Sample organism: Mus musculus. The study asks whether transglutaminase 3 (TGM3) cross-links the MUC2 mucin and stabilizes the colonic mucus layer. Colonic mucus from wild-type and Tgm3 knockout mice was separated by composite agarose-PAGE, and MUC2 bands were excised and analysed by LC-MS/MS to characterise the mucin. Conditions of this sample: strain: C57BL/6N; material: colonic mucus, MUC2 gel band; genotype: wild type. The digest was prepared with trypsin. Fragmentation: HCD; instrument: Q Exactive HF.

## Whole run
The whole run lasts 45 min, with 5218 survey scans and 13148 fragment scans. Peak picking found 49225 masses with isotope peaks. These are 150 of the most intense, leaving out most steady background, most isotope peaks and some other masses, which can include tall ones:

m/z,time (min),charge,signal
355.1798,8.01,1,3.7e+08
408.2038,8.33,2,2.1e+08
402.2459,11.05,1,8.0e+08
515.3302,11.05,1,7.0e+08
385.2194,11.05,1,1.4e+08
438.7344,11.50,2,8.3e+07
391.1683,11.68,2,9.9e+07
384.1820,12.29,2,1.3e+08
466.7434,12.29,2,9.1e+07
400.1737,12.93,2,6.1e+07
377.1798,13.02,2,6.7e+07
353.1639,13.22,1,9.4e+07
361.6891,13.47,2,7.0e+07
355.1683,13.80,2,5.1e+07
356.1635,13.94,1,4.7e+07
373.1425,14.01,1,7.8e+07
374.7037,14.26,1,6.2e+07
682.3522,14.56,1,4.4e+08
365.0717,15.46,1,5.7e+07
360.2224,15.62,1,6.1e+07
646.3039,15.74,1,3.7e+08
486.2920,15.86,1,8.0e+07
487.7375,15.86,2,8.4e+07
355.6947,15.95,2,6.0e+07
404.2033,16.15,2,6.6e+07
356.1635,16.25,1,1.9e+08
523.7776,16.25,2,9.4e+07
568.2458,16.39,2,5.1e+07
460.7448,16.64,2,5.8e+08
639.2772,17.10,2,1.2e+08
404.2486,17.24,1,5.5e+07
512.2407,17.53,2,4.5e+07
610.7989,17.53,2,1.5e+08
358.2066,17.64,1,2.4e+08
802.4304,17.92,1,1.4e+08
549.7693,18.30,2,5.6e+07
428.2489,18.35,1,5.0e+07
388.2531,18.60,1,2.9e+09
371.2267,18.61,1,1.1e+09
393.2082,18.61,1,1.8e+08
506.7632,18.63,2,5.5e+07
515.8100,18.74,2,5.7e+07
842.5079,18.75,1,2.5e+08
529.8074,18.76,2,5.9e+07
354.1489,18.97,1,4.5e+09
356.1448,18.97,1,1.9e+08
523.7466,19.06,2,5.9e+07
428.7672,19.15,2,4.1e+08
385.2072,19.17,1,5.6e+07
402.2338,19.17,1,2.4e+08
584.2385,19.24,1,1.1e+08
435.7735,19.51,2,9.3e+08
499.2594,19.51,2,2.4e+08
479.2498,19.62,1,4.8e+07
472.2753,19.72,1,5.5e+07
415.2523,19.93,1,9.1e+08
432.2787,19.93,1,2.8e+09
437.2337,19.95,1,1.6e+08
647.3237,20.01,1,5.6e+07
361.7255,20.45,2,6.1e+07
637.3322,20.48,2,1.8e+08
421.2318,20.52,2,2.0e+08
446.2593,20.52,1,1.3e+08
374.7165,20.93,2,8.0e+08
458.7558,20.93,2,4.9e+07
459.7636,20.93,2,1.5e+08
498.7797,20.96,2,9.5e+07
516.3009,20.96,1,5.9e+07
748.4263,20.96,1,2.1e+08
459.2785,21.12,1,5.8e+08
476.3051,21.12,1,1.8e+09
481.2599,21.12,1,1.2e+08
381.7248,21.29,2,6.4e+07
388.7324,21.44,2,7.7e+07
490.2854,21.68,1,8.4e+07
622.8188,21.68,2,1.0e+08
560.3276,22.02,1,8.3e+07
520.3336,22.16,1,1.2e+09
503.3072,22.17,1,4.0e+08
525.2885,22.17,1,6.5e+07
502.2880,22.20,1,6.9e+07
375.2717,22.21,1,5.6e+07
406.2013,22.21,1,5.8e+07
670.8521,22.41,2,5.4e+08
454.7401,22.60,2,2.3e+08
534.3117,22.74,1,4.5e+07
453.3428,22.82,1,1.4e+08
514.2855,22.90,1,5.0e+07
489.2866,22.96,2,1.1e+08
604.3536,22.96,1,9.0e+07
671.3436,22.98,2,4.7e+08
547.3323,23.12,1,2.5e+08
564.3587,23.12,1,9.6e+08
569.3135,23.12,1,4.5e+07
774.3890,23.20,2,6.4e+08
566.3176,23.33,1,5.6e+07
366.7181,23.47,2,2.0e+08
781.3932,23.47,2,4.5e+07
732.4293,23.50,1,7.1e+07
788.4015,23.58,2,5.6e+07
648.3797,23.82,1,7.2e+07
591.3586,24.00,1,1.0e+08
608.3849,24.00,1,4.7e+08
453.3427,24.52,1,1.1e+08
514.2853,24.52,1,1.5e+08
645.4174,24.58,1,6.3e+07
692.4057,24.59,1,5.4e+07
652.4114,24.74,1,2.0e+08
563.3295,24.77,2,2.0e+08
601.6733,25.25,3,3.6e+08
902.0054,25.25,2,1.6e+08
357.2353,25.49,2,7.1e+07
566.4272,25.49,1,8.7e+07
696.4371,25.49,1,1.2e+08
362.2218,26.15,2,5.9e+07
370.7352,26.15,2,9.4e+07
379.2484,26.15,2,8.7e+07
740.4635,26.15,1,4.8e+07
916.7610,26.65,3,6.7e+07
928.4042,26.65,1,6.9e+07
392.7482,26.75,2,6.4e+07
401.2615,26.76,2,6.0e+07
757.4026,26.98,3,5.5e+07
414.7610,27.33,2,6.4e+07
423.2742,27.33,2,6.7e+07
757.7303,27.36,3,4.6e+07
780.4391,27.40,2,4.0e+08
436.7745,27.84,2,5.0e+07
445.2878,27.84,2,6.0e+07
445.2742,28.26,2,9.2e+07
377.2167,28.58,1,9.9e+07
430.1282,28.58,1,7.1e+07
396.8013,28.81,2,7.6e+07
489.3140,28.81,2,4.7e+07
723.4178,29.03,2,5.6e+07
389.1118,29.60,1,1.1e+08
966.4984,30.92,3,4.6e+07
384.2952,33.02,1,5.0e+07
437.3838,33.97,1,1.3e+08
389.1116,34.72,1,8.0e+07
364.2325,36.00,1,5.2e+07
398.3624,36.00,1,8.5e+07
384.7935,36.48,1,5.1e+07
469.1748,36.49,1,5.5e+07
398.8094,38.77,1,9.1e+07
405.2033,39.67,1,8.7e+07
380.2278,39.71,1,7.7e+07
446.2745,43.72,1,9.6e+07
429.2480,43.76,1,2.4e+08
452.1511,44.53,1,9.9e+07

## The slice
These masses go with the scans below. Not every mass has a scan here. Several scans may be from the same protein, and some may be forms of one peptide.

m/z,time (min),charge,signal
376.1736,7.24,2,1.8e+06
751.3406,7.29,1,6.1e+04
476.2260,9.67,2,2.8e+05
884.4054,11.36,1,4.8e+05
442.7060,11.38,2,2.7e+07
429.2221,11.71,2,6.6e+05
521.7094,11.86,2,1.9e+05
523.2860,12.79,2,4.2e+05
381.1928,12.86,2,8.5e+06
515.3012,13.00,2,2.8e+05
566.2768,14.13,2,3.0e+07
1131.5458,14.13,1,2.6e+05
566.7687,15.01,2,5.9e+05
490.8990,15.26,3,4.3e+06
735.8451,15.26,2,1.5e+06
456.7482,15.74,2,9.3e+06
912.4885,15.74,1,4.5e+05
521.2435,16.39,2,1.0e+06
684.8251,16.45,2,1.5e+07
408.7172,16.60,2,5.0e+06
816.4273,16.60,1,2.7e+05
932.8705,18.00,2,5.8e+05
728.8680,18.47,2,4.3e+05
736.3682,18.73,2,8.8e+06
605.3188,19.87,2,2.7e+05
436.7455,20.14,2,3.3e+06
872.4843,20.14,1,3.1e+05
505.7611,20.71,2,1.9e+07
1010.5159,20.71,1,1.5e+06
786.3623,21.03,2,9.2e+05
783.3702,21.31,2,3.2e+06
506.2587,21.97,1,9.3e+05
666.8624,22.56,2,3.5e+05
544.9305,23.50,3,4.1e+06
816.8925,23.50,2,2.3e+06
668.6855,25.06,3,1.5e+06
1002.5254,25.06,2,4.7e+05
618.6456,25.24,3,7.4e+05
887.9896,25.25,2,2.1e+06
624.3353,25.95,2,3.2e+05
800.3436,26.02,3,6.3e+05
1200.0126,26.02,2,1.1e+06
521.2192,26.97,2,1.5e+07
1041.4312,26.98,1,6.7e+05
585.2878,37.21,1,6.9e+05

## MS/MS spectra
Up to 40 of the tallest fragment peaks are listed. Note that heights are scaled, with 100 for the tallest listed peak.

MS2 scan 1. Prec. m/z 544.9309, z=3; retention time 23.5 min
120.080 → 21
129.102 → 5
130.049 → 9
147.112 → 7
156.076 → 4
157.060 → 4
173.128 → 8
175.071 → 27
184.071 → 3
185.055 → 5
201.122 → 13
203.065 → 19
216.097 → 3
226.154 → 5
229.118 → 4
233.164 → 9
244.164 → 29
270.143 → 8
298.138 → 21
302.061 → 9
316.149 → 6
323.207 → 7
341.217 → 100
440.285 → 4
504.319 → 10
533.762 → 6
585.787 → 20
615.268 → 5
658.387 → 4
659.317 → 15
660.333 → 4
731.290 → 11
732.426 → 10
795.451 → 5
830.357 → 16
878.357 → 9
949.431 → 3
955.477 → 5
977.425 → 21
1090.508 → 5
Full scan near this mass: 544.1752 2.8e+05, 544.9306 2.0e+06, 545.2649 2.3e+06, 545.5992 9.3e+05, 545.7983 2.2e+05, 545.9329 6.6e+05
Fragment ions: 147.112 y1 +K; 244.164 y2 +P; 341.217 y3 +P; 440.285 y4 +V; 658.387 y6 +AF; 795.451 y7 +H; 955.477 y8 +C(+57.02); 585.787 y10++ +SQ; 659.317 y11++ +F; 203.065 b2 +DS; 316.149 b3 +L; 129.102 y1-H2O; 226.154 y2-H2O; 323.207 y3-H2O; 533.762 y9-NH3++; 185.055 b2-H2O; 298.138 b3-H2O; 175.071 a2; 173.128 SL-CO internal; 201.122 SL internal; 216.097 SQ internal; 120.080 immonium F
Peptide: DSLFSQC(+57.02)HAFVPPK
Confidence: 99%

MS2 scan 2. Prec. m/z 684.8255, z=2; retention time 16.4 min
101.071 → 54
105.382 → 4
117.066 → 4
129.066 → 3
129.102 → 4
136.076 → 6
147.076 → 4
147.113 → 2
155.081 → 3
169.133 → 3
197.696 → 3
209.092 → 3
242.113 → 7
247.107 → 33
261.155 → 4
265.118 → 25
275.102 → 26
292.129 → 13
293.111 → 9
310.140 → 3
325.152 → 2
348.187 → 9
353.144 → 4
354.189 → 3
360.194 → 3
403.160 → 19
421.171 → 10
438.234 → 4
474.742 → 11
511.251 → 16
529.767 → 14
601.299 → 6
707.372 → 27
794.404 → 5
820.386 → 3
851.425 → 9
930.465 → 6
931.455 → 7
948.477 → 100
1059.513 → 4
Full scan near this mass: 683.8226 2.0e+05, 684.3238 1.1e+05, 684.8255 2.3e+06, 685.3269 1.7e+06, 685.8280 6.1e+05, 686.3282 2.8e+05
Fragment ions: 147.113 y1 +K; 261.155 y2 +N; 348.187 y3 +S; 511.251 y4 +Y; 707.372 y6 +PV; 354.189 y6++; 794.404 y7 +S; 851.425 y8 +G; 948.477 y9 +P; 474.742 y9++; 293.111 b2 +EY; 421.171 b3 +Q; 129.102 y1-H2O; 930.465 y9-H2O; 931.455 y9-NH3; 1059.513 y10-NH3; 529.767 y10-H2O++; 275.102 b2-H2O; 403.160 b3-H2O; 265.118 a2; 155.081 PG internal; 242.113 PGS internal; 292.129 YQ internal; 360.194 PVY internal; 438.234 PGSPV internal; 601.299 PGSPVY internal; 101.071 immonium Q; 136.076 immonium Y
Peptide: EYQPGSPVYSNK
Confidence: 99%

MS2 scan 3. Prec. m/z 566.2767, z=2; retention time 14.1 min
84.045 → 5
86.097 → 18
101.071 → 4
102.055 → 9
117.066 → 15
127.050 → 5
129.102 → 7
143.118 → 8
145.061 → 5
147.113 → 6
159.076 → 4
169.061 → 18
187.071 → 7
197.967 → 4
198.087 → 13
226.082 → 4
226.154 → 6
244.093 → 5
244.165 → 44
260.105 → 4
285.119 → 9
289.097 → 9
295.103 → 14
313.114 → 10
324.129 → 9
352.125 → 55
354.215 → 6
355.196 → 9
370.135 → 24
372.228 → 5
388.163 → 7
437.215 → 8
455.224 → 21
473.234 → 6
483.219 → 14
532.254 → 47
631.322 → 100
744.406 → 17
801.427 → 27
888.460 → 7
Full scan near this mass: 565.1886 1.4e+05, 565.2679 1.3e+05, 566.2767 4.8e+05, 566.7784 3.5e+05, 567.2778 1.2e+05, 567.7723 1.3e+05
Fragment ions: 147.113 y1 +K; 244.165 y2 +P; 372.228 y3 +Q; 532.254 y4 +C(+57.02); 631.322 y5 +V; 744.406 y6 +I; 801.427 y7 +G; 888.460 y8 +S; 187.071 b2 +EG; 244.093 b3 +G; 129.102 y1-H2O; 226.154 y2-H2O; 354.215 y3-H2O; 355.196 y3-NH3; 169.061 b2-H2O; 226.082 b3-H2O; 313.114 b4-H2O; 370.135 b5-H2O; 483.219 b6-H2O; 102.055 a1; 159.076 a2; 117.066 GS-CO internal; 127.050 GS-H2O internal; 145.061 GS internal; 260.105 VC(+57.02) internal; 289.097 C(+57.02)Q internal; 388.163 VC(+57.02)Q internal; 84.045 immonium E-H2O; 86.097 immonium L/I; 101.071 immonium Q
Peptide: EGGSGIVC(+57.02)QPK
Confidence: 99%

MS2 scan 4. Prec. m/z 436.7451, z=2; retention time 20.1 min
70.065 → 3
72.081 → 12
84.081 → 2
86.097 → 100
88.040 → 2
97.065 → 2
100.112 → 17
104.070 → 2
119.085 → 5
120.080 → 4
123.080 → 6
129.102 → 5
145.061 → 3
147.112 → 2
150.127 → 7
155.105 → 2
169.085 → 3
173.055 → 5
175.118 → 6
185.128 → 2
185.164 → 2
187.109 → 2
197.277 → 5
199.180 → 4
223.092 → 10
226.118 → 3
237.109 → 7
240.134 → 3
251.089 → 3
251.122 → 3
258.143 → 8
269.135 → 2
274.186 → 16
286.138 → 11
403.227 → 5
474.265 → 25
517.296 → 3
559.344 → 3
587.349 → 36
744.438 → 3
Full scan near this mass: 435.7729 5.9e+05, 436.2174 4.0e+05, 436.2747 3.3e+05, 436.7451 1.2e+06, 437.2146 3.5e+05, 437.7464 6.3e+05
Fragment ions: 175.118 y1 +R; 274.186 y2 +V; 403.227 y3 +E; 474.265 y4 +A; 587.349 y5 +I; 173.055 b2 +DG; 286.138 b3 +I; 88.040 a1; 145.061 a2; 258.143 a3; 185.128 IA internal; 72.081 immonium V; 86.097 immonium L/I
Peptide: DGIIAEVR
Confidence: 99%

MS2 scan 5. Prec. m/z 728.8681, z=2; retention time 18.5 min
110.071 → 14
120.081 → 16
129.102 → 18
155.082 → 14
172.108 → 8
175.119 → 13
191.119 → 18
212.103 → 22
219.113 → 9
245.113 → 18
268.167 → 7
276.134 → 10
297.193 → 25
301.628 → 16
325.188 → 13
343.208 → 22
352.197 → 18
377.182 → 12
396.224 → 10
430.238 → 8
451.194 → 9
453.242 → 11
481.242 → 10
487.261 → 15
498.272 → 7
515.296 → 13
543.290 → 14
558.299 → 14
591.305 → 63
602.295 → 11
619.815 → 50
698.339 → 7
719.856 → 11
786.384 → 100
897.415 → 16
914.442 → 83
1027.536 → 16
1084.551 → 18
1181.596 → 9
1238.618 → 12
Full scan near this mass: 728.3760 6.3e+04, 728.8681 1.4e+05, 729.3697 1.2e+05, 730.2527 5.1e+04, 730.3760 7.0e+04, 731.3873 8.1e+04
Fragment ions: 175.119 y1 +R; 343.208 y3 +PA; 430.238 y4 +S; 487.261 y5 +G; 558.299 y6 +A; 786.384 y9 +GGN; 914.442 y10 +Q; 1084.551 y12 +GL; 1181.596 y13 +P; 591.305 y13++; 1238.618 y14 +G; 619.815 y14++; 219.113 b2 +AF; 276.134 b3 +G; 543.290 b6 +PGL; 897.415 y10-NH3; 191.119 a2; 515.296 a6; 719.856 prec-H2O++; 155.082 GP internal; 212.103 GPG internal; 268.167 PGL internal; 325.188 GPGL internal; 396.224 PGLQ internal; 453.242 PGLQG internal; 120.081 immonium F
Peptide: AFGPGLQGGNAGSPAR
Confidence: 99%

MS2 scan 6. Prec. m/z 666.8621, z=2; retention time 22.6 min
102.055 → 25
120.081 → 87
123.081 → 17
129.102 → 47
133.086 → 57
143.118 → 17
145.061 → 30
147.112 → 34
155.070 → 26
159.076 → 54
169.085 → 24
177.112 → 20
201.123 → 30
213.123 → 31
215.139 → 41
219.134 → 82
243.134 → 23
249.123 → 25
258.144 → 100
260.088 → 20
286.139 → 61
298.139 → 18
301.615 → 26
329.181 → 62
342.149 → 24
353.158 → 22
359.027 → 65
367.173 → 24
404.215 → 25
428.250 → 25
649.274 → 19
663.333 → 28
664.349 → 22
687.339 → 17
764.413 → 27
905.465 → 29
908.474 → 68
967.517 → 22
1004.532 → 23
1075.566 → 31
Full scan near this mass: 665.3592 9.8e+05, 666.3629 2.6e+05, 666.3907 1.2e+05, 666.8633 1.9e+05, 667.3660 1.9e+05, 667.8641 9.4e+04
Fragment ions: 219.134 y2 +TV; 663.333 y6; 905.465 y8 +NK; 1004.532 y9 +V; 1075.566 y10 +A; 159.076 b2 +TG; 258.144 b3 +V; 329.181 b4 +A; 428.250 b5 +V; 967.517 b10; 201.123 y2-H2O; 249.123 FT internal; 298.139 PAE internal; 102.055 immonium E; 120.081 immonium F
Peptide: TGVAVNKPAEFTV
Confidence: 99%

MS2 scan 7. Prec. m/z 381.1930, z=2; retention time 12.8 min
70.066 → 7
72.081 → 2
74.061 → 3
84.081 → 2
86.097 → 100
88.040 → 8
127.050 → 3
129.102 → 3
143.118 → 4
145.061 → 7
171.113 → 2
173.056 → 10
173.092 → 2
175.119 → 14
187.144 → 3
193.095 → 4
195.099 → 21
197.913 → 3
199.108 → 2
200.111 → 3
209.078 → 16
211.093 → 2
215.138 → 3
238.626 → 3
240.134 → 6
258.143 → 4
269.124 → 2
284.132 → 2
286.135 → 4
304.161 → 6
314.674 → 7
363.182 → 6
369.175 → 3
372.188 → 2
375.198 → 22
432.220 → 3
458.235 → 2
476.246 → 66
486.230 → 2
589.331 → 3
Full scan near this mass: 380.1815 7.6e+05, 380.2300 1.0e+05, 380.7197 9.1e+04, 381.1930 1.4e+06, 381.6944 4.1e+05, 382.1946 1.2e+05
Fragment ions: 175.119 y1 +R; 304.161 y2 +E; 375.198 y3 +A; 476.246 y4 +T; 238.626 y4++; 589.331 y5 +I; 173.056 b2 +DG; 458.235 y4-H2O; 314.674 y6-H2O++; 369.175 b4-H2O; 88.040 a1; 145.061 a2; 258.143 a3; 372.188 prec-H2O++; 143.118 GI-CO internal; 171.113 GI internal; 173.092 TA internal; 187.144 IT-CO internal; 215.138 IT internal; 74.061 immonium T; 86.097 immonium L/I
Peptide: DGITAER
Confidence: 50%
Other candidates: DGLTAER (50%)
Leucine and isoleucine cannot be told apart here.

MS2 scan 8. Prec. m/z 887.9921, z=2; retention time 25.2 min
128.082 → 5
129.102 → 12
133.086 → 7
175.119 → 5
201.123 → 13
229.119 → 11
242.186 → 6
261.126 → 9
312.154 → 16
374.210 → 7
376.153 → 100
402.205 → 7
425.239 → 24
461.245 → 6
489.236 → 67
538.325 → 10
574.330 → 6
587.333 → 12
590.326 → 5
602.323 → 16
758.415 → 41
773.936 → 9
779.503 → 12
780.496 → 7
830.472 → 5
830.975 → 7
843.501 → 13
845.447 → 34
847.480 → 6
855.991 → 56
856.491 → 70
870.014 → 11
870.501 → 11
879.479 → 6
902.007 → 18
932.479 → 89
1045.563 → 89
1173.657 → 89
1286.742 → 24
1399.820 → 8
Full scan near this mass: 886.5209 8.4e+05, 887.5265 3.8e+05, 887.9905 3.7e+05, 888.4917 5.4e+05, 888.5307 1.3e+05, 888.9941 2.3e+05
Fragment ions: 175.119 y1 +R; 590.326 y5; 758.415 y7 +PA; 845.447 y8 +S; 932.479 y9 +S; 1045.563 y10 +L; 1173.657 y11 +K; 587.333 y11++; 1286.742 y12 +I; 1399.820 y13 +L; 773.936 y14++ +M(+15.99); 830.472 y15++ +I; 229.119 b2 +DI; 376.153 b3 +M(+15.99); 489.236 b4 +L; 602.323 b5 +I; 843.501 b7 +KL; 312.154 b3-CH4SO; 425.239 b4-CH4SO; 538.325 b5-CH4SO; 779.503 b7-CH4SO; 201.123 a2; 461.245 a4; 574.330 a5; 855.991 prec-CH4SO++; 879.479 prec-NH3++; 242.186 IK internal; 261.126 IM(+15.99) internal; 374.210 IM(+15.99)L internal; 830.975 y15++ 13C; 856.491 prec-CH4SO++ 13C
Peptide: DIM(+15.99)LIKLSSPATLNSR
Confidence: 99%

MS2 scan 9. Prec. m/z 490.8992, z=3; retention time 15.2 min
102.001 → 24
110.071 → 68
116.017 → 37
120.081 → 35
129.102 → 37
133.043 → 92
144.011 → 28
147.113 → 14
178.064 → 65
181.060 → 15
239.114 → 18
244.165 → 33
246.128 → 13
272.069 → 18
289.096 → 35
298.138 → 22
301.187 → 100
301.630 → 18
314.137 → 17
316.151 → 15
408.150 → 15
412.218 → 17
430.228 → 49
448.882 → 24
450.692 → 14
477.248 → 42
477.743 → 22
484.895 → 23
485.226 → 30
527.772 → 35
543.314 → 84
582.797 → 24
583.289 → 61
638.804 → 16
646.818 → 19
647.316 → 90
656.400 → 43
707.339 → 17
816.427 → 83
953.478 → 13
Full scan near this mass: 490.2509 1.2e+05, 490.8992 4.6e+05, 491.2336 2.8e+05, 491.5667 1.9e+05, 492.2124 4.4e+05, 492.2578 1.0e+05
Fragment ions: 147.113 y1 +K; 244.165 y2 +P; 301.187 y3 +G; 430.228 y4 +E; 543.314 y5 +I; 656.400 y6 +I; 816.427 y7 +C(+57.02); 953.478 y8 +H; 477.248 y8++; 527.772 y9++ +T; 289.096 b2 +C(+57.02)Q; 408.150 b6++; 129.102 y1-H2O; 412.218 y4-H2O; 582.797 y10-H2O++; 583.289 y10-NH3++; 646.818 y11-H2O++; 647.316 y11-NH3++; 272.069 b2-NH3; 133.043 a1; 484.895 prec-H2O+++; 485.226 prec-NH3+++; 239.114 TH internal; 110.071 immonium H
Peptide: C(+57.02)QQTHC(+57.02)IIEGPK
Confidence: 99%

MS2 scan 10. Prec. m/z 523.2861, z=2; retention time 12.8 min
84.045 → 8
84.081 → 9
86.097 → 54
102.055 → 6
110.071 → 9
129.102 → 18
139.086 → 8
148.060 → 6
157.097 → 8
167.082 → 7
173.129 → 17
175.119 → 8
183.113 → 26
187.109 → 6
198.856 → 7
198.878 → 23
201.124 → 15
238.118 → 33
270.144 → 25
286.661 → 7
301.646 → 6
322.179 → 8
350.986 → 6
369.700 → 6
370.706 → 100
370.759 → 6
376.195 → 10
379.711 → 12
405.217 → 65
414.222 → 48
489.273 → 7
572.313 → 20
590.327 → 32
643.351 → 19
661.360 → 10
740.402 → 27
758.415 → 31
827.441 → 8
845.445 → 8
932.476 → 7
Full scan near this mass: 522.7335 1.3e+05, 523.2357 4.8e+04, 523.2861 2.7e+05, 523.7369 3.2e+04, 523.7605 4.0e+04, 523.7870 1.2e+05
Relative to scan 8, the neutral mass is about 729.41 Da lighter. Shared peaks include scan 8's y1, y5, y7, y8 and y9.
Fragment ions: 175.119 y1 +R; 376.195 y3 +NS; 489.273 y4 +L; 590.327 y5 +T; 661.360 y6 +A; 758.415 y7 +P; 379.711 y7++; 845.445 y8 +S; 932.476 y9 +S; 201.124 b2 +LS; 572.313 y5-H2O; 286.661 y5-H2O++; 643.351 y6-H2O; 322.179 y6-H2O++; 740.402 y7-H2O; 370.706 y7-H2O++; 827.441 y8-H2O; 414.222 y8-H2O++; 183.113 b2-H2O; 270.144 b3-H2O; 173.129 a2; 86.097 immonium L/I
Peptide: LSSPATLNSR
Confidence: 99%

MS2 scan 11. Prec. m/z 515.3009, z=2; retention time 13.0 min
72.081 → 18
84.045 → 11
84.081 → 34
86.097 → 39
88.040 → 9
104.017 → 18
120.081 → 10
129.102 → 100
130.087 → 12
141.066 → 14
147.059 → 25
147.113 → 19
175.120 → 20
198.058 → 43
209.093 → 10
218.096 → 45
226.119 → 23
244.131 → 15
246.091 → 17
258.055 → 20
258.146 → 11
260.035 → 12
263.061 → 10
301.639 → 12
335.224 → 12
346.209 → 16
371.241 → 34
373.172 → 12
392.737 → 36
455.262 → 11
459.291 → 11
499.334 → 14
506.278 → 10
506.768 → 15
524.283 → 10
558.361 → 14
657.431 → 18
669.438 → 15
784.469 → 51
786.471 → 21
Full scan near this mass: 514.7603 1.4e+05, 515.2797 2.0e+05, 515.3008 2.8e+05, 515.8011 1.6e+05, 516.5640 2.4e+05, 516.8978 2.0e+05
Fragment ions: 147.113 y1 +K; 346.209 y3 +AQ; 459.291 y4 +I; 558.361 y5 +V; 657.431 y6 +V; 786.471 y7 +E; 244.131 b2 +DK; 373.172 b3 +E; 129.102 y1-H2O; 130.087 y1-NH3; 258.146 y2-NH3; 226.119 b2-H2O; 88.040 a1; 72.081 immonium V; 84.045 immonium E-H2O; 84.081 immonium K-NH3; 86.097 immonium L/I
Peptide: DKEVVIAQK
Confidence: 99%

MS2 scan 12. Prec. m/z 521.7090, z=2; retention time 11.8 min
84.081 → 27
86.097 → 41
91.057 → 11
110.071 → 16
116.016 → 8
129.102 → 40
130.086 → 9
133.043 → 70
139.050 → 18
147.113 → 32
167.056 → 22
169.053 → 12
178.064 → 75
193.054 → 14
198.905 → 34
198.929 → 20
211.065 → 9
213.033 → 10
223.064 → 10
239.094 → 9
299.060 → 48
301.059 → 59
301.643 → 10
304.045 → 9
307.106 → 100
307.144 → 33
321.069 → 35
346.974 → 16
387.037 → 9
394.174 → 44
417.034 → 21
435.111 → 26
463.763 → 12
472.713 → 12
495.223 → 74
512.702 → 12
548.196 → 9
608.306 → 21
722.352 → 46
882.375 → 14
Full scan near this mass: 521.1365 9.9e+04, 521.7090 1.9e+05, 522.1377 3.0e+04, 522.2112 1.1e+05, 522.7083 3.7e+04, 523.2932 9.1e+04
Fragment ions: 147.113 y1 +K; 307.144 y2 +C(+57.02); 394.174 y3 +S; 495.223 y4 +T; 608.306 y5 +I; 722.352 y6 +N; 882.375 y7 +C(+57.02); 321.069 b2 +C(+57.02)C(+57.02); 435.111 b3 +N; 548.196 b4 +I; 129.102 y1-H2O; 130.086 y1-NH3; 133.043 a1; 512.702 prec-H2O++; 84.081 immonium K-NH3; 86.097 immonium L/I
Peptide: C(+57.02)C(+57.02)NITSC(+57.02)K
Confidence: 99%

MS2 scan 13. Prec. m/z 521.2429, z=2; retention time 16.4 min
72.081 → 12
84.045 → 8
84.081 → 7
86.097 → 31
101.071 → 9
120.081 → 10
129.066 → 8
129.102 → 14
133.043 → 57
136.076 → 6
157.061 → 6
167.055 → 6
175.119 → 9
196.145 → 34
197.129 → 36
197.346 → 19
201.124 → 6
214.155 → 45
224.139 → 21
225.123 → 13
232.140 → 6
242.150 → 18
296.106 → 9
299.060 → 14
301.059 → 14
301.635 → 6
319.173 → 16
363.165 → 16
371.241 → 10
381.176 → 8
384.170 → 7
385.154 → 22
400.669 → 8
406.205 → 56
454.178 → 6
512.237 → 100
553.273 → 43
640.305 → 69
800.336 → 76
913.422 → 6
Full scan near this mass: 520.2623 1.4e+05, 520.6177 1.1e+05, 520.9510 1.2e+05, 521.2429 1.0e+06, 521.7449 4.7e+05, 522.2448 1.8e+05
Fragment ions: 175.119 y1 +R; 232.140 y2 +G; 319.173 y3 +S; 406.205 y4 +S; 553.273 y5 +F; 640.305 y6 +S; 800.336 y7 +C(+57.02); 400.669 y7++; 913.422 y8 +L; 242.150 b2 +QL; 224.139 b2-H2O; 225.123 b2-NH3; 384.170 b3-H2O; 385.154 b3-NH3; 101.071 a1; 214.155 a2; 512.237 prec-H2O++; 84.045 immonium Q-NH3; 86.097 immonium L/I; 120.081 immonium F; 133.043 immonium C(cam)
Peptide: QLC(+57.02)SFSSGR
Confidence: 99%

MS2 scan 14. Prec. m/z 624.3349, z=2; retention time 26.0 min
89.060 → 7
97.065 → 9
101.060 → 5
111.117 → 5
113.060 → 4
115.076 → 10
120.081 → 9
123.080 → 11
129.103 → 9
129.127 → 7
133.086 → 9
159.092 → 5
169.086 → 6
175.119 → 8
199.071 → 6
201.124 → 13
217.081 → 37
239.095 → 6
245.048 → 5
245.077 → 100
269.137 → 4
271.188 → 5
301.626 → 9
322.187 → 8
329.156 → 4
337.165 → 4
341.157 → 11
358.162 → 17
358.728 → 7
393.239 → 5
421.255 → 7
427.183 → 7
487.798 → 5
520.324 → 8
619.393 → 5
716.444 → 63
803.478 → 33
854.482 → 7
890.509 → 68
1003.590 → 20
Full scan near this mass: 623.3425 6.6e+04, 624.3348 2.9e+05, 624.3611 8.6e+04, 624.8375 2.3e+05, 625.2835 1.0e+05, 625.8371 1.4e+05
Fragment ions: 175.119 y1 +R; 322.187 y2 +F; 421.255 y3 +V; 520.324 y4 +V; 619.393 y5 +V; 716.444 y6 +P; 358.728 y6++; 803.478 y7 +S; 890.509 y8 +S; 1003.590 y9 +L; 245.077 b2 +DE; 358.162 b3 +L; 393.239 y7-H2O++; 427.183 b4-H2O; 217.081 a2; 201.124 LS internal; 120.081 immonium F
Peptide: DELSSPVVVFR
Confidence: 99%

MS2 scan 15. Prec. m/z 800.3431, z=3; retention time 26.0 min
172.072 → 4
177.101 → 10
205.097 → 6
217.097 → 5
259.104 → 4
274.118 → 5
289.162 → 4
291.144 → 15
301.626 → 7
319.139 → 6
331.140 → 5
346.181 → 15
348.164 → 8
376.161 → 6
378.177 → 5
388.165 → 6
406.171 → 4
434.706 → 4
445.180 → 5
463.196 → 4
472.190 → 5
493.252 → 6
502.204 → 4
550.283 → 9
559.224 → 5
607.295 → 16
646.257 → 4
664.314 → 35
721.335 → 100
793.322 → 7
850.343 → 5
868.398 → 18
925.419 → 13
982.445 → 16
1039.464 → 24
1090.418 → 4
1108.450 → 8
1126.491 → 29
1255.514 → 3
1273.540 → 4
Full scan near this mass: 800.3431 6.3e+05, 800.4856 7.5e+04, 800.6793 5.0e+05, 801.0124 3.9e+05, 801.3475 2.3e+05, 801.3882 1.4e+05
Fragment ions: 289.162 y3 +GGR; 346.181 y4 +G; 493.252 y5 +F; 607.295 y7 +GG; 664.314 y8 +G; 721.335 y9 +G; 868.398 y10 +F; 434.706 y10++; 925.419 y11 +G; 982.445 y12 +G; 1039.464 y13 +G; 1126.491 y14 +S; 172.072 b3 +GGG; 319.139 b4 +F; 376.161 b5 +G; 1273.540 b16; 472.190 b7-H2O; 559.224 b8-H2O; 646.257 b9-H2O; 793.322 b10-H2O; 850.343 b11-H2O; 1108.450 b15-H2O; 1255.514 b16-H2O; 291.144 a4; 348.164 a5; 177.101 GF-CO internal; 205.097 GF internal; 259.104 GGGS internal
Peptide: GGGFGGGSSFGGGSGFSGGGFGGGGFGGGR
Confidence: 99%

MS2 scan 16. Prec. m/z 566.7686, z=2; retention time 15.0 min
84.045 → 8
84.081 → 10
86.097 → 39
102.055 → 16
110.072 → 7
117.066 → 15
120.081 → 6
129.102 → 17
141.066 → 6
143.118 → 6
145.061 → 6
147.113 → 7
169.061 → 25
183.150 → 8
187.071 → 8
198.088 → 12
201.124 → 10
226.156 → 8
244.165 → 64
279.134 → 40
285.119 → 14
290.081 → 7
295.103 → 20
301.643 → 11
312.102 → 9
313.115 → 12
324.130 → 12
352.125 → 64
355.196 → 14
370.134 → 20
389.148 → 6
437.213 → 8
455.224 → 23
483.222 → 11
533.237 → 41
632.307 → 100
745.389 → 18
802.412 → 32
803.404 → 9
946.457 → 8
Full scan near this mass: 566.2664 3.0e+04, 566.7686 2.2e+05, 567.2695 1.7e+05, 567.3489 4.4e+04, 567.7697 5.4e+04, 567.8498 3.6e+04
Relative to scan 3, the neutral mass is about 0.98 Da heavier. Shared peaks include scan 3's b2, y1 and y2. Moved by the same mass: that scan's y4 to 533.237, y5 to 632.307, y6 to 745.389, y7 to 802.412.
Fragment ions: 147.113 y1 +K; 244.165 y2 +P; 533.237 y4 +C(+57.02)Q(+0.98); 632.307 y5 +V; 745.389 y6 +I; 802.412 y7 +G; 946.457 y9 +GS; 187.071 b2 +EG; 129.102 y1-H2O; 226.156 y2-H2O; 355.196 y3-H2O; 169.061 b2-H2O; 313.115 b4-H2O; 370.134 b5-H2O; 483.222 b6-H2O; 102.055 a1; 117.066 GS-CO internal; 145.061 GS internal; 290.081 C(+57.02)Q(+0.98) internal; 389.148 VC(+57.02)Q(+0.98) internal; 84.045 immonium E-H2O; 84.081 immonium K-NH3; 86.097 immonium L/I
Peptide: EGGSGIVC(+57.02)Q(+0.98)PK
Confidence: 99%

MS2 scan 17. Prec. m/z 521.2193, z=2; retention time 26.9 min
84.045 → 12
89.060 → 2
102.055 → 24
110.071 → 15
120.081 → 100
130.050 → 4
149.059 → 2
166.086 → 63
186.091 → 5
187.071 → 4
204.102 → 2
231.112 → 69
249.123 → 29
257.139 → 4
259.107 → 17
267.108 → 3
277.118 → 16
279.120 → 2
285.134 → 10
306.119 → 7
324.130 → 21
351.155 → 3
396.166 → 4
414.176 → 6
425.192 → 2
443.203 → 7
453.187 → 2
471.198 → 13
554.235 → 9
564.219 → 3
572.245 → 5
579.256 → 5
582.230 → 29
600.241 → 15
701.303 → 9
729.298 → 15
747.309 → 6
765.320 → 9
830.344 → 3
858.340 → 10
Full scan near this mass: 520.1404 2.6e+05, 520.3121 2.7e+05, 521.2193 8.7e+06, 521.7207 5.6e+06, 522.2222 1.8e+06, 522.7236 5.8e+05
Fragment ions: 166.086 y1 +F; 579.256 y4 +HFE; 765.320 y6 +GE; 277.118 b2 +EF; 600.241 b5 +GEH; 747.309 b6 +F; 259.107 b2-H2O; 582.230 b5-H2O; 729.298 b6-H2O; 858.340 b7-H2O; 102.055 a1; 249.123 a2; 572.245 a5; 187.071 GE internal; 257.139 HF-CO internal; 267.108 EH internal; 285.134 HF internal; 306.119 GEH-H2O internal; 324.130 GEH internal; 396.166 EHF-H2O internal; 414.176 EHF internal; 471.198 FGEH internal; 84.045 immonium E-H2O; 110.071 immonium H; 120.081 immonium F
Peptide: EFGEHFEF
Confidence: 99%

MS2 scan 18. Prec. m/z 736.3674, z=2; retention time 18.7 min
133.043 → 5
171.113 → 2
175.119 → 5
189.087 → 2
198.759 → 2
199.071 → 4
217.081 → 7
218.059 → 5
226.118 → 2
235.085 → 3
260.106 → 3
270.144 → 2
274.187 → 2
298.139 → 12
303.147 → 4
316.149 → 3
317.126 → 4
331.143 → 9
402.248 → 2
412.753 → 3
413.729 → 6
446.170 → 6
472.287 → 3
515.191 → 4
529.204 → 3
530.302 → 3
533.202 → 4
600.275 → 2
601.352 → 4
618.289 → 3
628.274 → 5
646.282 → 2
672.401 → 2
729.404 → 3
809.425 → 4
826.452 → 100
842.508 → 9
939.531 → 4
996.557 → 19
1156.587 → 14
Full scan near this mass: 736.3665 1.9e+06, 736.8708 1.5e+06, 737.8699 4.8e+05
Fragment ions: 175.119 y1 +R; 274.187 y2 +V; 402.248 y3 +Q; 530.302 y4 +Q; 729.404 y6 +QA; 826.452 y7 +P; 413.729 y7++; 939.531 y8 +L; 996.557 y9 +G; 1156.587 y10 +C(+57.02); 217.081 b2 +DT; 316.149 b3 +V; 533.202 b5 +C(+57.02)G; 646.282 b6 +L; 809.425 y7-NH3; 199.071 b2-H2O; 298.139 b3-H2O; 515.191 b5-H2O; 628.274 b6-H2O; 189.087 a2; 618.289 a6; 171.113 GL internal; 218.059 C(+57.02)G internal; 226.118 PQ internal; 260.106 VC(+57.02) internal; 317.126 VC(+57.02)G internal; 331.143 C(+57.02)GL internal; 133.043 immonium C(cam)
Peptide: DTVC(+57.02)GLPQAQQVR
Confidence: 99%

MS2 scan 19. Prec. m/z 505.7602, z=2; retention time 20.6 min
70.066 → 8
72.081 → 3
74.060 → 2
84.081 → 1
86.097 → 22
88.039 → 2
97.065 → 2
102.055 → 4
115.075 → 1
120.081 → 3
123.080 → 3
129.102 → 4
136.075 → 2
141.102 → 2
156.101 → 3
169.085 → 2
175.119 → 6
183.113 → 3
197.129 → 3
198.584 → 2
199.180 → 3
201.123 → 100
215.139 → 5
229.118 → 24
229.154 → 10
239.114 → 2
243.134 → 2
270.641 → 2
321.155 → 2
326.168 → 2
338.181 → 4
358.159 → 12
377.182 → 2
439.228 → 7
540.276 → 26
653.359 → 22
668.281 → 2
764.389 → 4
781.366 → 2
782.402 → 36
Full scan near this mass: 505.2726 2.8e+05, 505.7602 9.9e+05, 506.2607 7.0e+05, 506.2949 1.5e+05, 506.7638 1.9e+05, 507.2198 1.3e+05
Fragment ions: 175.119 y1 +R; 338.181 y2 +Y; 439.228 y3 +T; 540.276 y4 +T; 270.641 y4++; 653.359 y5 +I; 782.402 y6 +E; 229.118 b2 +DI; 358.159 b3 +E; 321.155 y2-NH3; 764.389 y6-H2O; 88.039 a1; 201.123 a2; 197.129 IT-H2O internal; 215.139 IT internal; 243.134 IE internal; 74.060 immonium T; 86.097 immonium L/I; 102.055 immonium E; 136.075 immonium Y
Peptide: DIEITTYR
Confidence: 99%

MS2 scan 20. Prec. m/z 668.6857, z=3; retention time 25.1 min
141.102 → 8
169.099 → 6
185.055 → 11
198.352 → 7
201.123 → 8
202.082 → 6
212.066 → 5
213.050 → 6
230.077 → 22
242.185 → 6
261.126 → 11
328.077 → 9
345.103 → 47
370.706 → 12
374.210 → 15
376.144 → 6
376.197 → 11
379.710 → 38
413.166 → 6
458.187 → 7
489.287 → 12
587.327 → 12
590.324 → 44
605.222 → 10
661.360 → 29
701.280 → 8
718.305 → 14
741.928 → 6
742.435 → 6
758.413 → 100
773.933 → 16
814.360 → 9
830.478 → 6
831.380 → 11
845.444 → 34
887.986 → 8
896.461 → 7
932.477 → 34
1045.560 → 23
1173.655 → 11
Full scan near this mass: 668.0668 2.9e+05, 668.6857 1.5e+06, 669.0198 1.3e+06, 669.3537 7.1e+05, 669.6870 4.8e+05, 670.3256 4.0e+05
Against scan 8, the neutral mass is about 229.07 Da heavier. Shared peaks include scan 8's y7, y8, y9, y10, y11, y11++, y14++ and y15++. Shifted by that mass: scan 8's b2 to 458.187 (b4 here), b3 to 605.222 (b5 here), b4 to 718.305 (b6 here).
Fragment ions: 376.197 y3 +NSR; 590.324 y5 +TL; 661.360 y6 +A; 758.413 y7 +P; 379.710 y7++; 845.444 y8 +S; 932.477 y9 +S; 1045.560 y10 +L; 1173.655 y11 +K; 587.327 y11++; 773.933 y14++ +M(+15.99)LI; 830.478 y15++ +I; 887.986 y16++ +D; 230.077 b2 +DN; 345.103 b3 +D; 458.187 b4 +I; 605.222 b5 +M(+15.99); 718.305 b6 +L; 370.706 y7-H2O++; 741.928 y14-CH4SO++; 212.066 b2-H2O; 213.050 b2-NH3; 328.077 b3-NH3; 701.280 b6-NH3; 814.360 b7-NH3; 202.082 a2; 141.102 PA-CO internal; 169.099 PA internal; 201.123 LS internal; 242.185 IK internal; 261.126 IM(+15.99) internal; 374.210 IM(+15.99)L internal; 742.435 y14-CH4SO++ 13C
Peptide: DNDIM(+15.99)LIKLSSPATLNSR
Confidence: 99%

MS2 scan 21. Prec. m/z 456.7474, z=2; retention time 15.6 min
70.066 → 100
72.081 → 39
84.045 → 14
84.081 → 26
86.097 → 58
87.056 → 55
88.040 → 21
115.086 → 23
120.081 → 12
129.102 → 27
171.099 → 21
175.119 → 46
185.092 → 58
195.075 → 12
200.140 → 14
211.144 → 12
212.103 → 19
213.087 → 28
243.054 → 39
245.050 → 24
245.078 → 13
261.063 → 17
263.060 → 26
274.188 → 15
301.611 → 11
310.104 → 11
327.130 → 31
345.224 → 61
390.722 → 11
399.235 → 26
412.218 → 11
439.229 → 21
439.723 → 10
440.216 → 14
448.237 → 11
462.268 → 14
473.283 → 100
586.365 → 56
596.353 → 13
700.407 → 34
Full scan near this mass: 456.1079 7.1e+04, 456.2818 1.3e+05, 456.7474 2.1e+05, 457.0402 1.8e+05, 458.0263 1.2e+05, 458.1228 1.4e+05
Fragment ions: 175.119 y1 +R; 274.188 y2 +V; 345.224 y3 +A; 473.283 y4 +Q; 586.365 y5 +I; 700.407 y6 +N; 399.235 y7++ +P; 213.087 b2 +DP; 327.130 b3 +N; 440.216 b4 +I; 390.722 y7-NH3++; 195.075 b2-H2O; 310.104 b3-NH3; 88.040 a1; 185.092 a2; 412.218 a4; 448.237 prec-NH3++; 212.103 PN internal; 70.066 immonium P; 72.081 immonium V; 84.045 immonium Q-NH3; 86.097 immonium L/I; 87.056 immonium N
Peptide: DPNIQAVR
Confidence: 99%

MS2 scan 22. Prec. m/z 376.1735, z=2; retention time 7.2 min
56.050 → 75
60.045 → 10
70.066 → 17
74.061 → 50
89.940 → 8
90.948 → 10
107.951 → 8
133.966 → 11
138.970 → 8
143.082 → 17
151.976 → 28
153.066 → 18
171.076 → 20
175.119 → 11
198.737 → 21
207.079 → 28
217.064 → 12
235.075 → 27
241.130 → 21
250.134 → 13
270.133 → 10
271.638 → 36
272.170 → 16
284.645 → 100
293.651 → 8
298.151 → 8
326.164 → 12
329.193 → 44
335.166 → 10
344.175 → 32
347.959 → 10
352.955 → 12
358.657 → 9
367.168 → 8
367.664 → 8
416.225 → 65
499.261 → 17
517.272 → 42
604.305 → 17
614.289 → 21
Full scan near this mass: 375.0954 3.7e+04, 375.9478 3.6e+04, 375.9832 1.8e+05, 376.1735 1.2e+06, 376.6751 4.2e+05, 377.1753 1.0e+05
Fragment ions: 175.119 y1 +R; 272.170 y2 +P; 329.193 y3 +G; 416.225 y4 +S; 517.272 y5 +T; 604.305 y6 +S; 235.075 b2 +M(+15.99)S; 499.261 y5-H2O; 250.134 y5-H2O++; 293.651 y6-H2O++; 171.076 b2-CH4SO; 217.064 b2-H2O; 207.079 a2; 344.175 prec-CH4SO++; 367.168 prec-H2O++; 367.664 prec-NH3++; 60.045 immonium S; 70.066 immonium P; 74.061 immonium T
Peptide: M(+15.99)STSGPR
Confidence: 99%

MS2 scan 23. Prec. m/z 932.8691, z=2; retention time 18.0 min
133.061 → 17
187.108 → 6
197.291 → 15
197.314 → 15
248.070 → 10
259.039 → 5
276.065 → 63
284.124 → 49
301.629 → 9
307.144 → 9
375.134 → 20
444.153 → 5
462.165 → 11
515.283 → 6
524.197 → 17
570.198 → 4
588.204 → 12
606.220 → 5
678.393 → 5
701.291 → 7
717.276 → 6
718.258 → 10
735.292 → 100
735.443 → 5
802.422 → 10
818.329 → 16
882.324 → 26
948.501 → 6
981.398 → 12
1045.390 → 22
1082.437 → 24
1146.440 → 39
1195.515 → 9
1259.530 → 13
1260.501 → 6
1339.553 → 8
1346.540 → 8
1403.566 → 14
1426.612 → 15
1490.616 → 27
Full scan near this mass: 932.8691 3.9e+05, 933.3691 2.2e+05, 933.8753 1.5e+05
Fragment ions: 307.144 y2 +C(+57.02)K; 524.197 y4 +GC(+57.02); 735.292 y6 +PN; 882.324 y7 +M(+15.99); 1045.390 y8 +Y; 1146.440 y9 +T; 1259.530 y10 +I; 1403.566 y12 +GS; 1490.616 y13 +S; 276.065 b2 +DC(+57.02); 375.134 b3 +V; 462.165 b4 +S; 606.220 b6 +GS; 718.258 y6-NH3; 818.329 y7-CH4SO; 981.398 y8-CH4SO; 1082.437 y9-CH4SO; 1426.612 y13-CH4SO; 444.153 b4-H2O; 588.204 b6-H2O; 701.291 b7-H2O; 248.070 a2; 187.108 VS internal
Peptide: DC(+57.02)VSGSITYM(+15.99)PNGC(+57.02)C(+57.02)K
Confidence: 99%

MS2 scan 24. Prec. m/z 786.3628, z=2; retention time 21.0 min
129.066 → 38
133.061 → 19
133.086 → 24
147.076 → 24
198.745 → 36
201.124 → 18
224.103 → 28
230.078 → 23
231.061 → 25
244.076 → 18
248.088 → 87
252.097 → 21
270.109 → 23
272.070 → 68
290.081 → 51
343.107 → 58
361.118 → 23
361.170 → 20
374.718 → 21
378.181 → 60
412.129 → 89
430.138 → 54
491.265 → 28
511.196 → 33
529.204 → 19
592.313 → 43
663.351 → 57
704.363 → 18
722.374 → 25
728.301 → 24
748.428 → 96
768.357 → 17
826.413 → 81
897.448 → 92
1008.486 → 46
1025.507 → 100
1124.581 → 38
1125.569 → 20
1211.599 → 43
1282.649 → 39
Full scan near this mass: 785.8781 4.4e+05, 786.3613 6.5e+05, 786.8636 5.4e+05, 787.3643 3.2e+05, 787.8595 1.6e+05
Fragment ions: 378.181 y3 +C(+57.02)AK; 491.265 y4 +L; 592.313 y5 +T; 663.351 y6 +A; 826.413 y7 +Y; 897.448 y8 +A; 1025.507 y9 +Q; 1124.581 y10 +V; 1211.599 y11 +S; 1282.649 y12 +A; 290.081 b2 +EC(+57.02); 361.118 b3 +A; 201.124 y2-NH3; 1008.486 y9-NH3; 272.070 b2-H2O; 343.107 b3-H2O; 430.138 b4-H2O; 529.204 b5-H2O; 728.301 b7-H2O
Peptide: EC(+57.02)ASVQAYATLC(+57.02)AK
Confidence: 99%

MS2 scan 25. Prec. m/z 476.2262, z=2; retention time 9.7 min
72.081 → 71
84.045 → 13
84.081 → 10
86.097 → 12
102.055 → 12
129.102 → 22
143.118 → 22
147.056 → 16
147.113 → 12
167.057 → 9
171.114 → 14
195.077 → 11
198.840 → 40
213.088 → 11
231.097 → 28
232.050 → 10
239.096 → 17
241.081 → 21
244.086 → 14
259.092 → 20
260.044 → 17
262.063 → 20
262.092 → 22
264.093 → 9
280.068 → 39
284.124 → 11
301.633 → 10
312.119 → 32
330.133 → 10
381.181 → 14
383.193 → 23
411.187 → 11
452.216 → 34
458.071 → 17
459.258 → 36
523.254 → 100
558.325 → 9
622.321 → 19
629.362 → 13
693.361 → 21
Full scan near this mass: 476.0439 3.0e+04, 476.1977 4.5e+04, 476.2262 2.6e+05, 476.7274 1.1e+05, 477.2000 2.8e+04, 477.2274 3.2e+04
Fragment ions: 147.113 y1 +K; 381.181 y3 +M(+15.99)S; 452.216 y4 +A; 523.254 y5 +A; 622.321 y6 +V; 693.361 y7 +A; 259.092 b2 +EE; 330.133 b3 +A; 129.102 y1-H2O; 459.258 y5-CH4SO; 558.325 y6-CH4SO; 629.362 y7-CH4SO; 241.081 b2-H2O; 312.119 b3-H2O; 411.187 b4-H2O; 102.055 a1; 231.097 a2; 143.118 AV-CO internal; 171.114 AV internal; 72.081 immonium V; 84.045 immonium E-H2O; 84.081 immonium K-NH3
Peptide: EEAVAAM(+15.99)SK
Confidence: 99%

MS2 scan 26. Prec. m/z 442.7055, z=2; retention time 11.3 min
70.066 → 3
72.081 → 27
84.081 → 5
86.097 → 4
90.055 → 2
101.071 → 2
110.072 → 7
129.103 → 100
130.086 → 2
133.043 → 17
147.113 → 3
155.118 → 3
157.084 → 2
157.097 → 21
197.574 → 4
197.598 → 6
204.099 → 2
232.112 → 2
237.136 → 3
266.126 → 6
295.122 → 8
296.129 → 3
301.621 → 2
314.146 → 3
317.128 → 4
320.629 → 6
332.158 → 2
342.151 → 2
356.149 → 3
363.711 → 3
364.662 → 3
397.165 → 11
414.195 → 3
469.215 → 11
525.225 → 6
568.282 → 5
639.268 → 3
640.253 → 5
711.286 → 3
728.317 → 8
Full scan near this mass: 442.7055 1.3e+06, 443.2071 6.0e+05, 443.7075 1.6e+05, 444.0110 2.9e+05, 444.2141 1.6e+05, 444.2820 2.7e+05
Fragment ions: 90.055 y1 +A; 204.099 y2 +N; 332.158 y3 +Q; 469.215 y4 +H; 568.282 y5 +V; 728.317 y6 +C(+57.02); 364.662 y6++; 414.195 y7++ +V; 157.097 b2 +GV; 317.128 b3 +C(+57.02); 314.146 y3-H2O; 711.286 y6-NH3; 356.149 y6-NH3++; 129.103 a2; 237.136 VH internal; 266.126 HQ internal; 397.165 C(+57.02)VH internal; 525.225 C(+57.02)VHQ internal; 72.081 immonium V; 101.071 immonium Q; 110.072 immonium H; 133.043 immonium C(cam)
Peptide: GVC(+57.02)VHQNA
Confidence: 99%

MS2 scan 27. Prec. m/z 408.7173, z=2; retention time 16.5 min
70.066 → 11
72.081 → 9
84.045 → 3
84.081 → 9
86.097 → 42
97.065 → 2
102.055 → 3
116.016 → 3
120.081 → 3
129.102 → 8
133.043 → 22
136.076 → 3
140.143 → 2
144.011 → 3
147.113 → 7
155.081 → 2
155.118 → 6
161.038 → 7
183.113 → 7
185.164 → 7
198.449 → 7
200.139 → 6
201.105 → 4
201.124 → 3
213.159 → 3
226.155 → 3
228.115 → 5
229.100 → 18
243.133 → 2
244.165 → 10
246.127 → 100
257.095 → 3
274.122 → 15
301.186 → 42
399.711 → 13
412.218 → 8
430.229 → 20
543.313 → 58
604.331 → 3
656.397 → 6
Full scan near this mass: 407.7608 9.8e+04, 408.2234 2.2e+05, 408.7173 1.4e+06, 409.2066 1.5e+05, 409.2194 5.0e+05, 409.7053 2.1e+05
Compared with scan 9, the neutral mass is about 654.26 Da lighter. Shared peaks include that scan's y1, y2, y3, y4, y5 and y6.
Fragment ions: 147.113 y1 +K; 244.165 y2 +P; 301.186 y3 +G; 430.229 y4 +E; 543.313 y5 +I; 656.397 y6 +I; 274.122 b2 +C(+57.02)I; 129.102 y1-H2O; 226.155 y2-H2O; 412.218 y4-H2O; 133.043 a1; 246.127 a2; 399.711 prec-H2O++; 155.081 GP internal; 243.133 IE internal; 70.066 immonium P; 84.045 immonium E-H2O; 84.081 immonium K-NH3; 86.097 immonium L/I; 102.055 immonium E
Peptide: C(+57.02)IIEGPK
Confidence: 99%

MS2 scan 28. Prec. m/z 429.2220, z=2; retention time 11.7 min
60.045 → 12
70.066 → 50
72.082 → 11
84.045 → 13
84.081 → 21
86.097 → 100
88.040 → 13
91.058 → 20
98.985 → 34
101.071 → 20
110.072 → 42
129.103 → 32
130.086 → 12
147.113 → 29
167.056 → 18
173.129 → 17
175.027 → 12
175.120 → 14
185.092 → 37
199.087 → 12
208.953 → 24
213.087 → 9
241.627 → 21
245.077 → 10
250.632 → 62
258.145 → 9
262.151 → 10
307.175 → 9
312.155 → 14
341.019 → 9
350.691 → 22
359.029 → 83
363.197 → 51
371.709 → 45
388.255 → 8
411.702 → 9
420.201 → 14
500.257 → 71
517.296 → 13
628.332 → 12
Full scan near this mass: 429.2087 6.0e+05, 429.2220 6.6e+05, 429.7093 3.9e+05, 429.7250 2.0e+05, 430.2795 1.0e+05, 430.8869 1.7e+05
Fragment ions: 147.113 y1 +K; 388.255 y3 +LQ; 517.296 y4 +E; 371.709 y6++ +PQ; 213.087 b2 +DP; 129.103 y1-H2O; 130.086 y1-NH3; 258.145 y2-NH3; 628.332 y5-NH3; 363.197 y6-NH3++; 88.040 a1; 185.092 a2; 70.066 immonium P; 84.045 immonium E-H2O; 84.081 immonium K-NH3; 86.097 immonium L/I; 101.071 immonium Q
Peptide: DPQELQK
Confidence: 98%

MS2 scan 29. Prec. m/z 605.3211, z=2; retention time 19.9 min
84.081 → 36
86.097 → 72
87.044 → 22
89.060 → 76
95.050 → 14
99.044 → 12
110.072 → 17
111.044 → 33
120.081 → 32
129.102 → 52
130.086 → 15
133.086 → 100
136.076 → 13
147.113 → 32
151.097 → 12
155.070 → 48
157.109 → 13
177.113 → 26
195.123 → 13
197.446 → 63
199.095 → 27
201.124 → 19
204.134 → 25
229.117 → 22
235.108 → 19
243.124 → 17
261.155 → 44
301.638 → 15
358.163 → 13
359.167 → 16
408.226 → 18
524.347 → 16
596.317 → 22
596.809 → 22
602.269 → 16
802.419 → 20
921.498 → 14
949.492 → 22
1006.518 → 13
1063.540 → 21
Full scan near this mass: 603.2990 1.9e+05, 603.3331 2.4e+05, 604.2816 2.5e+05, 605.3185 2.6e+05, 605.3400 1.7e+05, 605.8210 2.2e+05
Fragment ions: 147.113 y1 +K; 204.134 y2 +G; 261.155 y3 +G; 408.226 y4 +F; 802.419 b8; 949.492 b9 +F; 1006.518 b10 +G; 1063.540 b11 +G; 129.102 y1-H2O; 130.086 y1-NH3; 921.498 a9; 596.317 prec-H2O++; 596.809 prec-NH3++; 84.081 immonium K-NH3; 120.081 immonium F
Peptide: RPVGASFSFGGK
Confidence: 90%

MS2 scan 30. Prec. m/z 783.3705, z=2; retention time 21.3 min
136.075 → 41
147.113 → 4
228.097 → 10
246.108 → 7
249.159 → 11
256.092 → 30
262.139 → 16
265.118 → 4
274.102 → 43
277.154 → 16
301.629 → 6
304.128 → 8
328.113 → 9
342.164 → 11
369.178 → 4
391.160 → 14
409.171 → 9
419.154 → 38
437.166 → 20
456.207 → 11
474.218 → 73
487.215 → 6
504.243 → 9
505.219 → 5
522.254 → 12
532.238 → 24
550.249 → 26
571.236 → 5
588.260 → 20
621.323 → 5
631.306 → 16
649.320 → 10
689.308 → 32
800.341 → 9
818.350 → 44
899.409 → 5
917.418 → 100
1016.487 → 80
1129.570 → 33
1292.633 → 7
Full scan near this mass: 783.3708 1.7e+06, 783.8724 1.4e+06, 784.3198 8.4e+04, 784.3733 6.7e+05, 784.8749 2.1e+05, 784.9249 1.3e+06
Fragment ions: 147.113 y1 +K; 262.139 y2 +D; 474.218 y4 +PD; 588.260 y5 +N; 689.308 y6 +T; 818.350 y7 +E; 917.418 y8 +V; 1016.487 y9 +V; 1129.570 y10 +L; 1292.633 y11 +Y; 274.102 b3 +DGT; 437.166 b4 +Y; 550.249 b5 +L; 649.320 b6 +V; 456.207 y4-H2O; 571.236 y5-NH3; 800.341 y7-H2O; 899.409 y8-H2O; 256.092 b3-H2O; 419.154 b4-H2O; 532.238 b5-H2O; 631.306 b6-H2O; 246.108 a3; 409.171 a4; 522.254 a5; 621.323 a6; 249.159 YL-CO internal; 265.118 TY internal; 277.154 YL internal; 328.113 PDD internal; 136.075 immonium Y
Peptide: DGTYLVVETNPDDK
Confidence: 99%

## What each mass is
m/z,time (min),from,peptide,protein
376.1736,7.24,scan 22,M(+15.99)STSGPR,Krt8 (or a close relative)
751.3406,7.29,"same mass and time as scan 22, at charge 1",M(+15.99)STSGPR,Krt8 (or a close relative)
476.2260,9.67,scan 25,EEAVAAM(+15.99)SK,Hnrnpf
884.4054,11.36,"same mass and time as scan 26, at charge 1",GVC(+57.02)VHQNA,Muc2
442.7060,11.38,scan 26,GVC(+57.02)VHQNA,Muc2
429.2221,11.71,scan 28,DPQELQK,Sri
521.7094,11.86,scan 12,C(+57.02)C(+57.02)NITSC(+57.02)K,Muc2
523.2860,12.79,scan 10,LSSPATLNSR,"Trypsin (P00761) of Sus scrofa, a contaminant"
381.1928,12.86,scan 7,DGITAER (I or L uncertain),"KRT2 of Homo sapiens (or a close relative), a contaminant"
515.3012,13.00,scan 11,DKEVVIAQK,Sec31a
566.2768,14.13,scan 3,EGGSGIVC(+57.02)QPK,Muc2
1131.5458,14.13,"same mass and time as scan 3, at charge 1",EGGSGIVC(+57.02)QPK,Muc2
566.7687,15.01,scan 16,EGGSGIVC(+57.02)Q(+0.98)PK,Muc2
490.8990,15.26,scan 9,C(+57.02)QQTHC(+57.02)IIEGPK,Muc2
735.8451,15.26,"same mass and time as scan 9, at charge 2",C(+57.02)QQTHC(+57.02)IIEGPK,Muc2
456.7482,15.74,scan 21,DPNIQAVR,Krt8 (or a close relative)
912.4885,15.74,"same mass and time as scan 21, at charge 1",DPNIQAVR,Krt8 (or a close relative)
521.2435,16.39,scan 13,QLC(+57.02)SFSSGR,Muc4
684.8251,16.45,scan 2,EYQPGSPVYSNK,Muc2
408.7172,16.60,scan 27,C(+57.02)IIEGPK,Muc2
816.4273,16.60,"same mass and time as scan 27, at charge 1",C(+57.02)IIEGPK,Muc2
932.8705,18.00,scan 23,DC(+57.02)VSGSITYM(+15.99)PNGC(+57.02)C(+57.02)K,Muc2
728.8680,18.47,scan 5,AFGPGLQGGNAGSPAR,Flna
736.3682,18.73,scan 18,DTVC(+57.02)GLPQAQQVR,Muc2
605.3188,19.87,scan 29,RPVGASFSFGGK,Sec31a
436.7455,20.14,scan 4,DGIIAEVR,Krt8 (or a close relative)
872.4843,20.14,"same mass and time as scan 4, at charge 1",DGIIAEVR,Krt8 (or a close relative)
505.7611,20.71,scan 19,DIEITTYR,Krt8 (or a close relative)
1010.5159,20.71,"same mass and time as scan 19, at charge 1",DIEITTYR,Krt8 (or a close relative)
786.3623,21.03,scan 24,EC(+57.02)ASVQAYATLC(+57.02)AK,Muc2
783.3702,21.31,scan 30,DGTYLVVETNPDDK,Muc2
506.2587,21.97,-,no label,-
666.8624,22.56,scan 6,TGVAVNKPAEFTV,Flna
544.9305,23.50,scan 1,DSLFSQC(+57.02)HAFVPPK,Muc2
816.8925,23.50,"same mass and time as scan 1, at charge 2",DSLFSQC(+57.02)HAFVPPK,Muc2
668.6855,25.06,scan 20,DNDIM(+15.99)LIKLSSPATLNSR,"Trypsin (P00761) of Sus scrofa, a contaminant"
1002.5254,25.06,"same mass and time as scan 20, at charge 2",DNDIM(+15.99)LIKLSSPATLNSR,"Trypsin (P00761) of Sus scrofa, a contaminant"
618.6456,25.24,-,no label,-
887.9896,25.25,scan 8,DIM(+15.99)LIKLSSPATLNSR,"Trypsin (P00761) of Sus scrofa, a contaminant"
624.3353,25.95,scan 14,DELSSPVVVFR,Pdxdc1
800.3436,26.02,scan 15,GGGFGGGSSFGGGSGFSGGGFGGGGFGGGR,"KRT2 of Homo sapiens (or a close relative), a contaminant"
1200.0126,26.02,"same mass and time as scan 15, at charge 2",GGGFGGGSSFGGGSGFSGGGFGGGGFGGGR,"KRT2 of Homo sapiens (or a close relative), a contaminant"
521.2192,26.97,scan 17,EFGEHFEF,Muc2
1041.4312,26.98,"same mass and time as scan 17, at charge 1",EFGEHFEF,Muc2
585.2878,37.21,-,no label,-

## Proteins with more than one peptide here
- Scans 1, 2, 3, 9, 12, 16, 17, 18, 23, 24, 26, 27 and 30: 12 peptides of Mucin-2 (Muc2, Q80Z19). These scans cover residues 4095-4108, 4127-4140, 4222-4229, 4238-4248, 4261-4282, 4320-4339, 4386-4397, 4444-4459 and 4552-4564 of its 4576 residues.
- Scans 4, 19, 21 and 22: 4 peptides of Keratin, type II cytoskeletal 8 (Krt8, P11679). These scans cover residues 12-18, 87-94, 263-270 and 391-398 of its 490 residues. 1 of the peptides could also come from a close relative.
- Scans 5 and 6: 2 peptides of Filamin-A (Flna, Q8BTM8). These scans cover residues 685-697 and 1072-1087 of its 2647 residues.
- Scans 7 and 15: 2 peptides of Keratin, type II cytoskeletal 2 epidermal (KRT2, P35908, Homo sapiens), a common contaminant. These scans cover residues 93-122 and 241-247 of its 639 residues.
- Scans 8, 10 and 20: 3 peptides of Trypsin (P00761, Sus scrofa), a common contaminant. These scans cover residues 90-107 of its 231 residues.
- Scans 11 and 29: 2 peptides of Protein transport protein Sec31A (Sec31a, Q3UPL0). These scans cover residues 110-118 and 392-403 of its 1230 residues.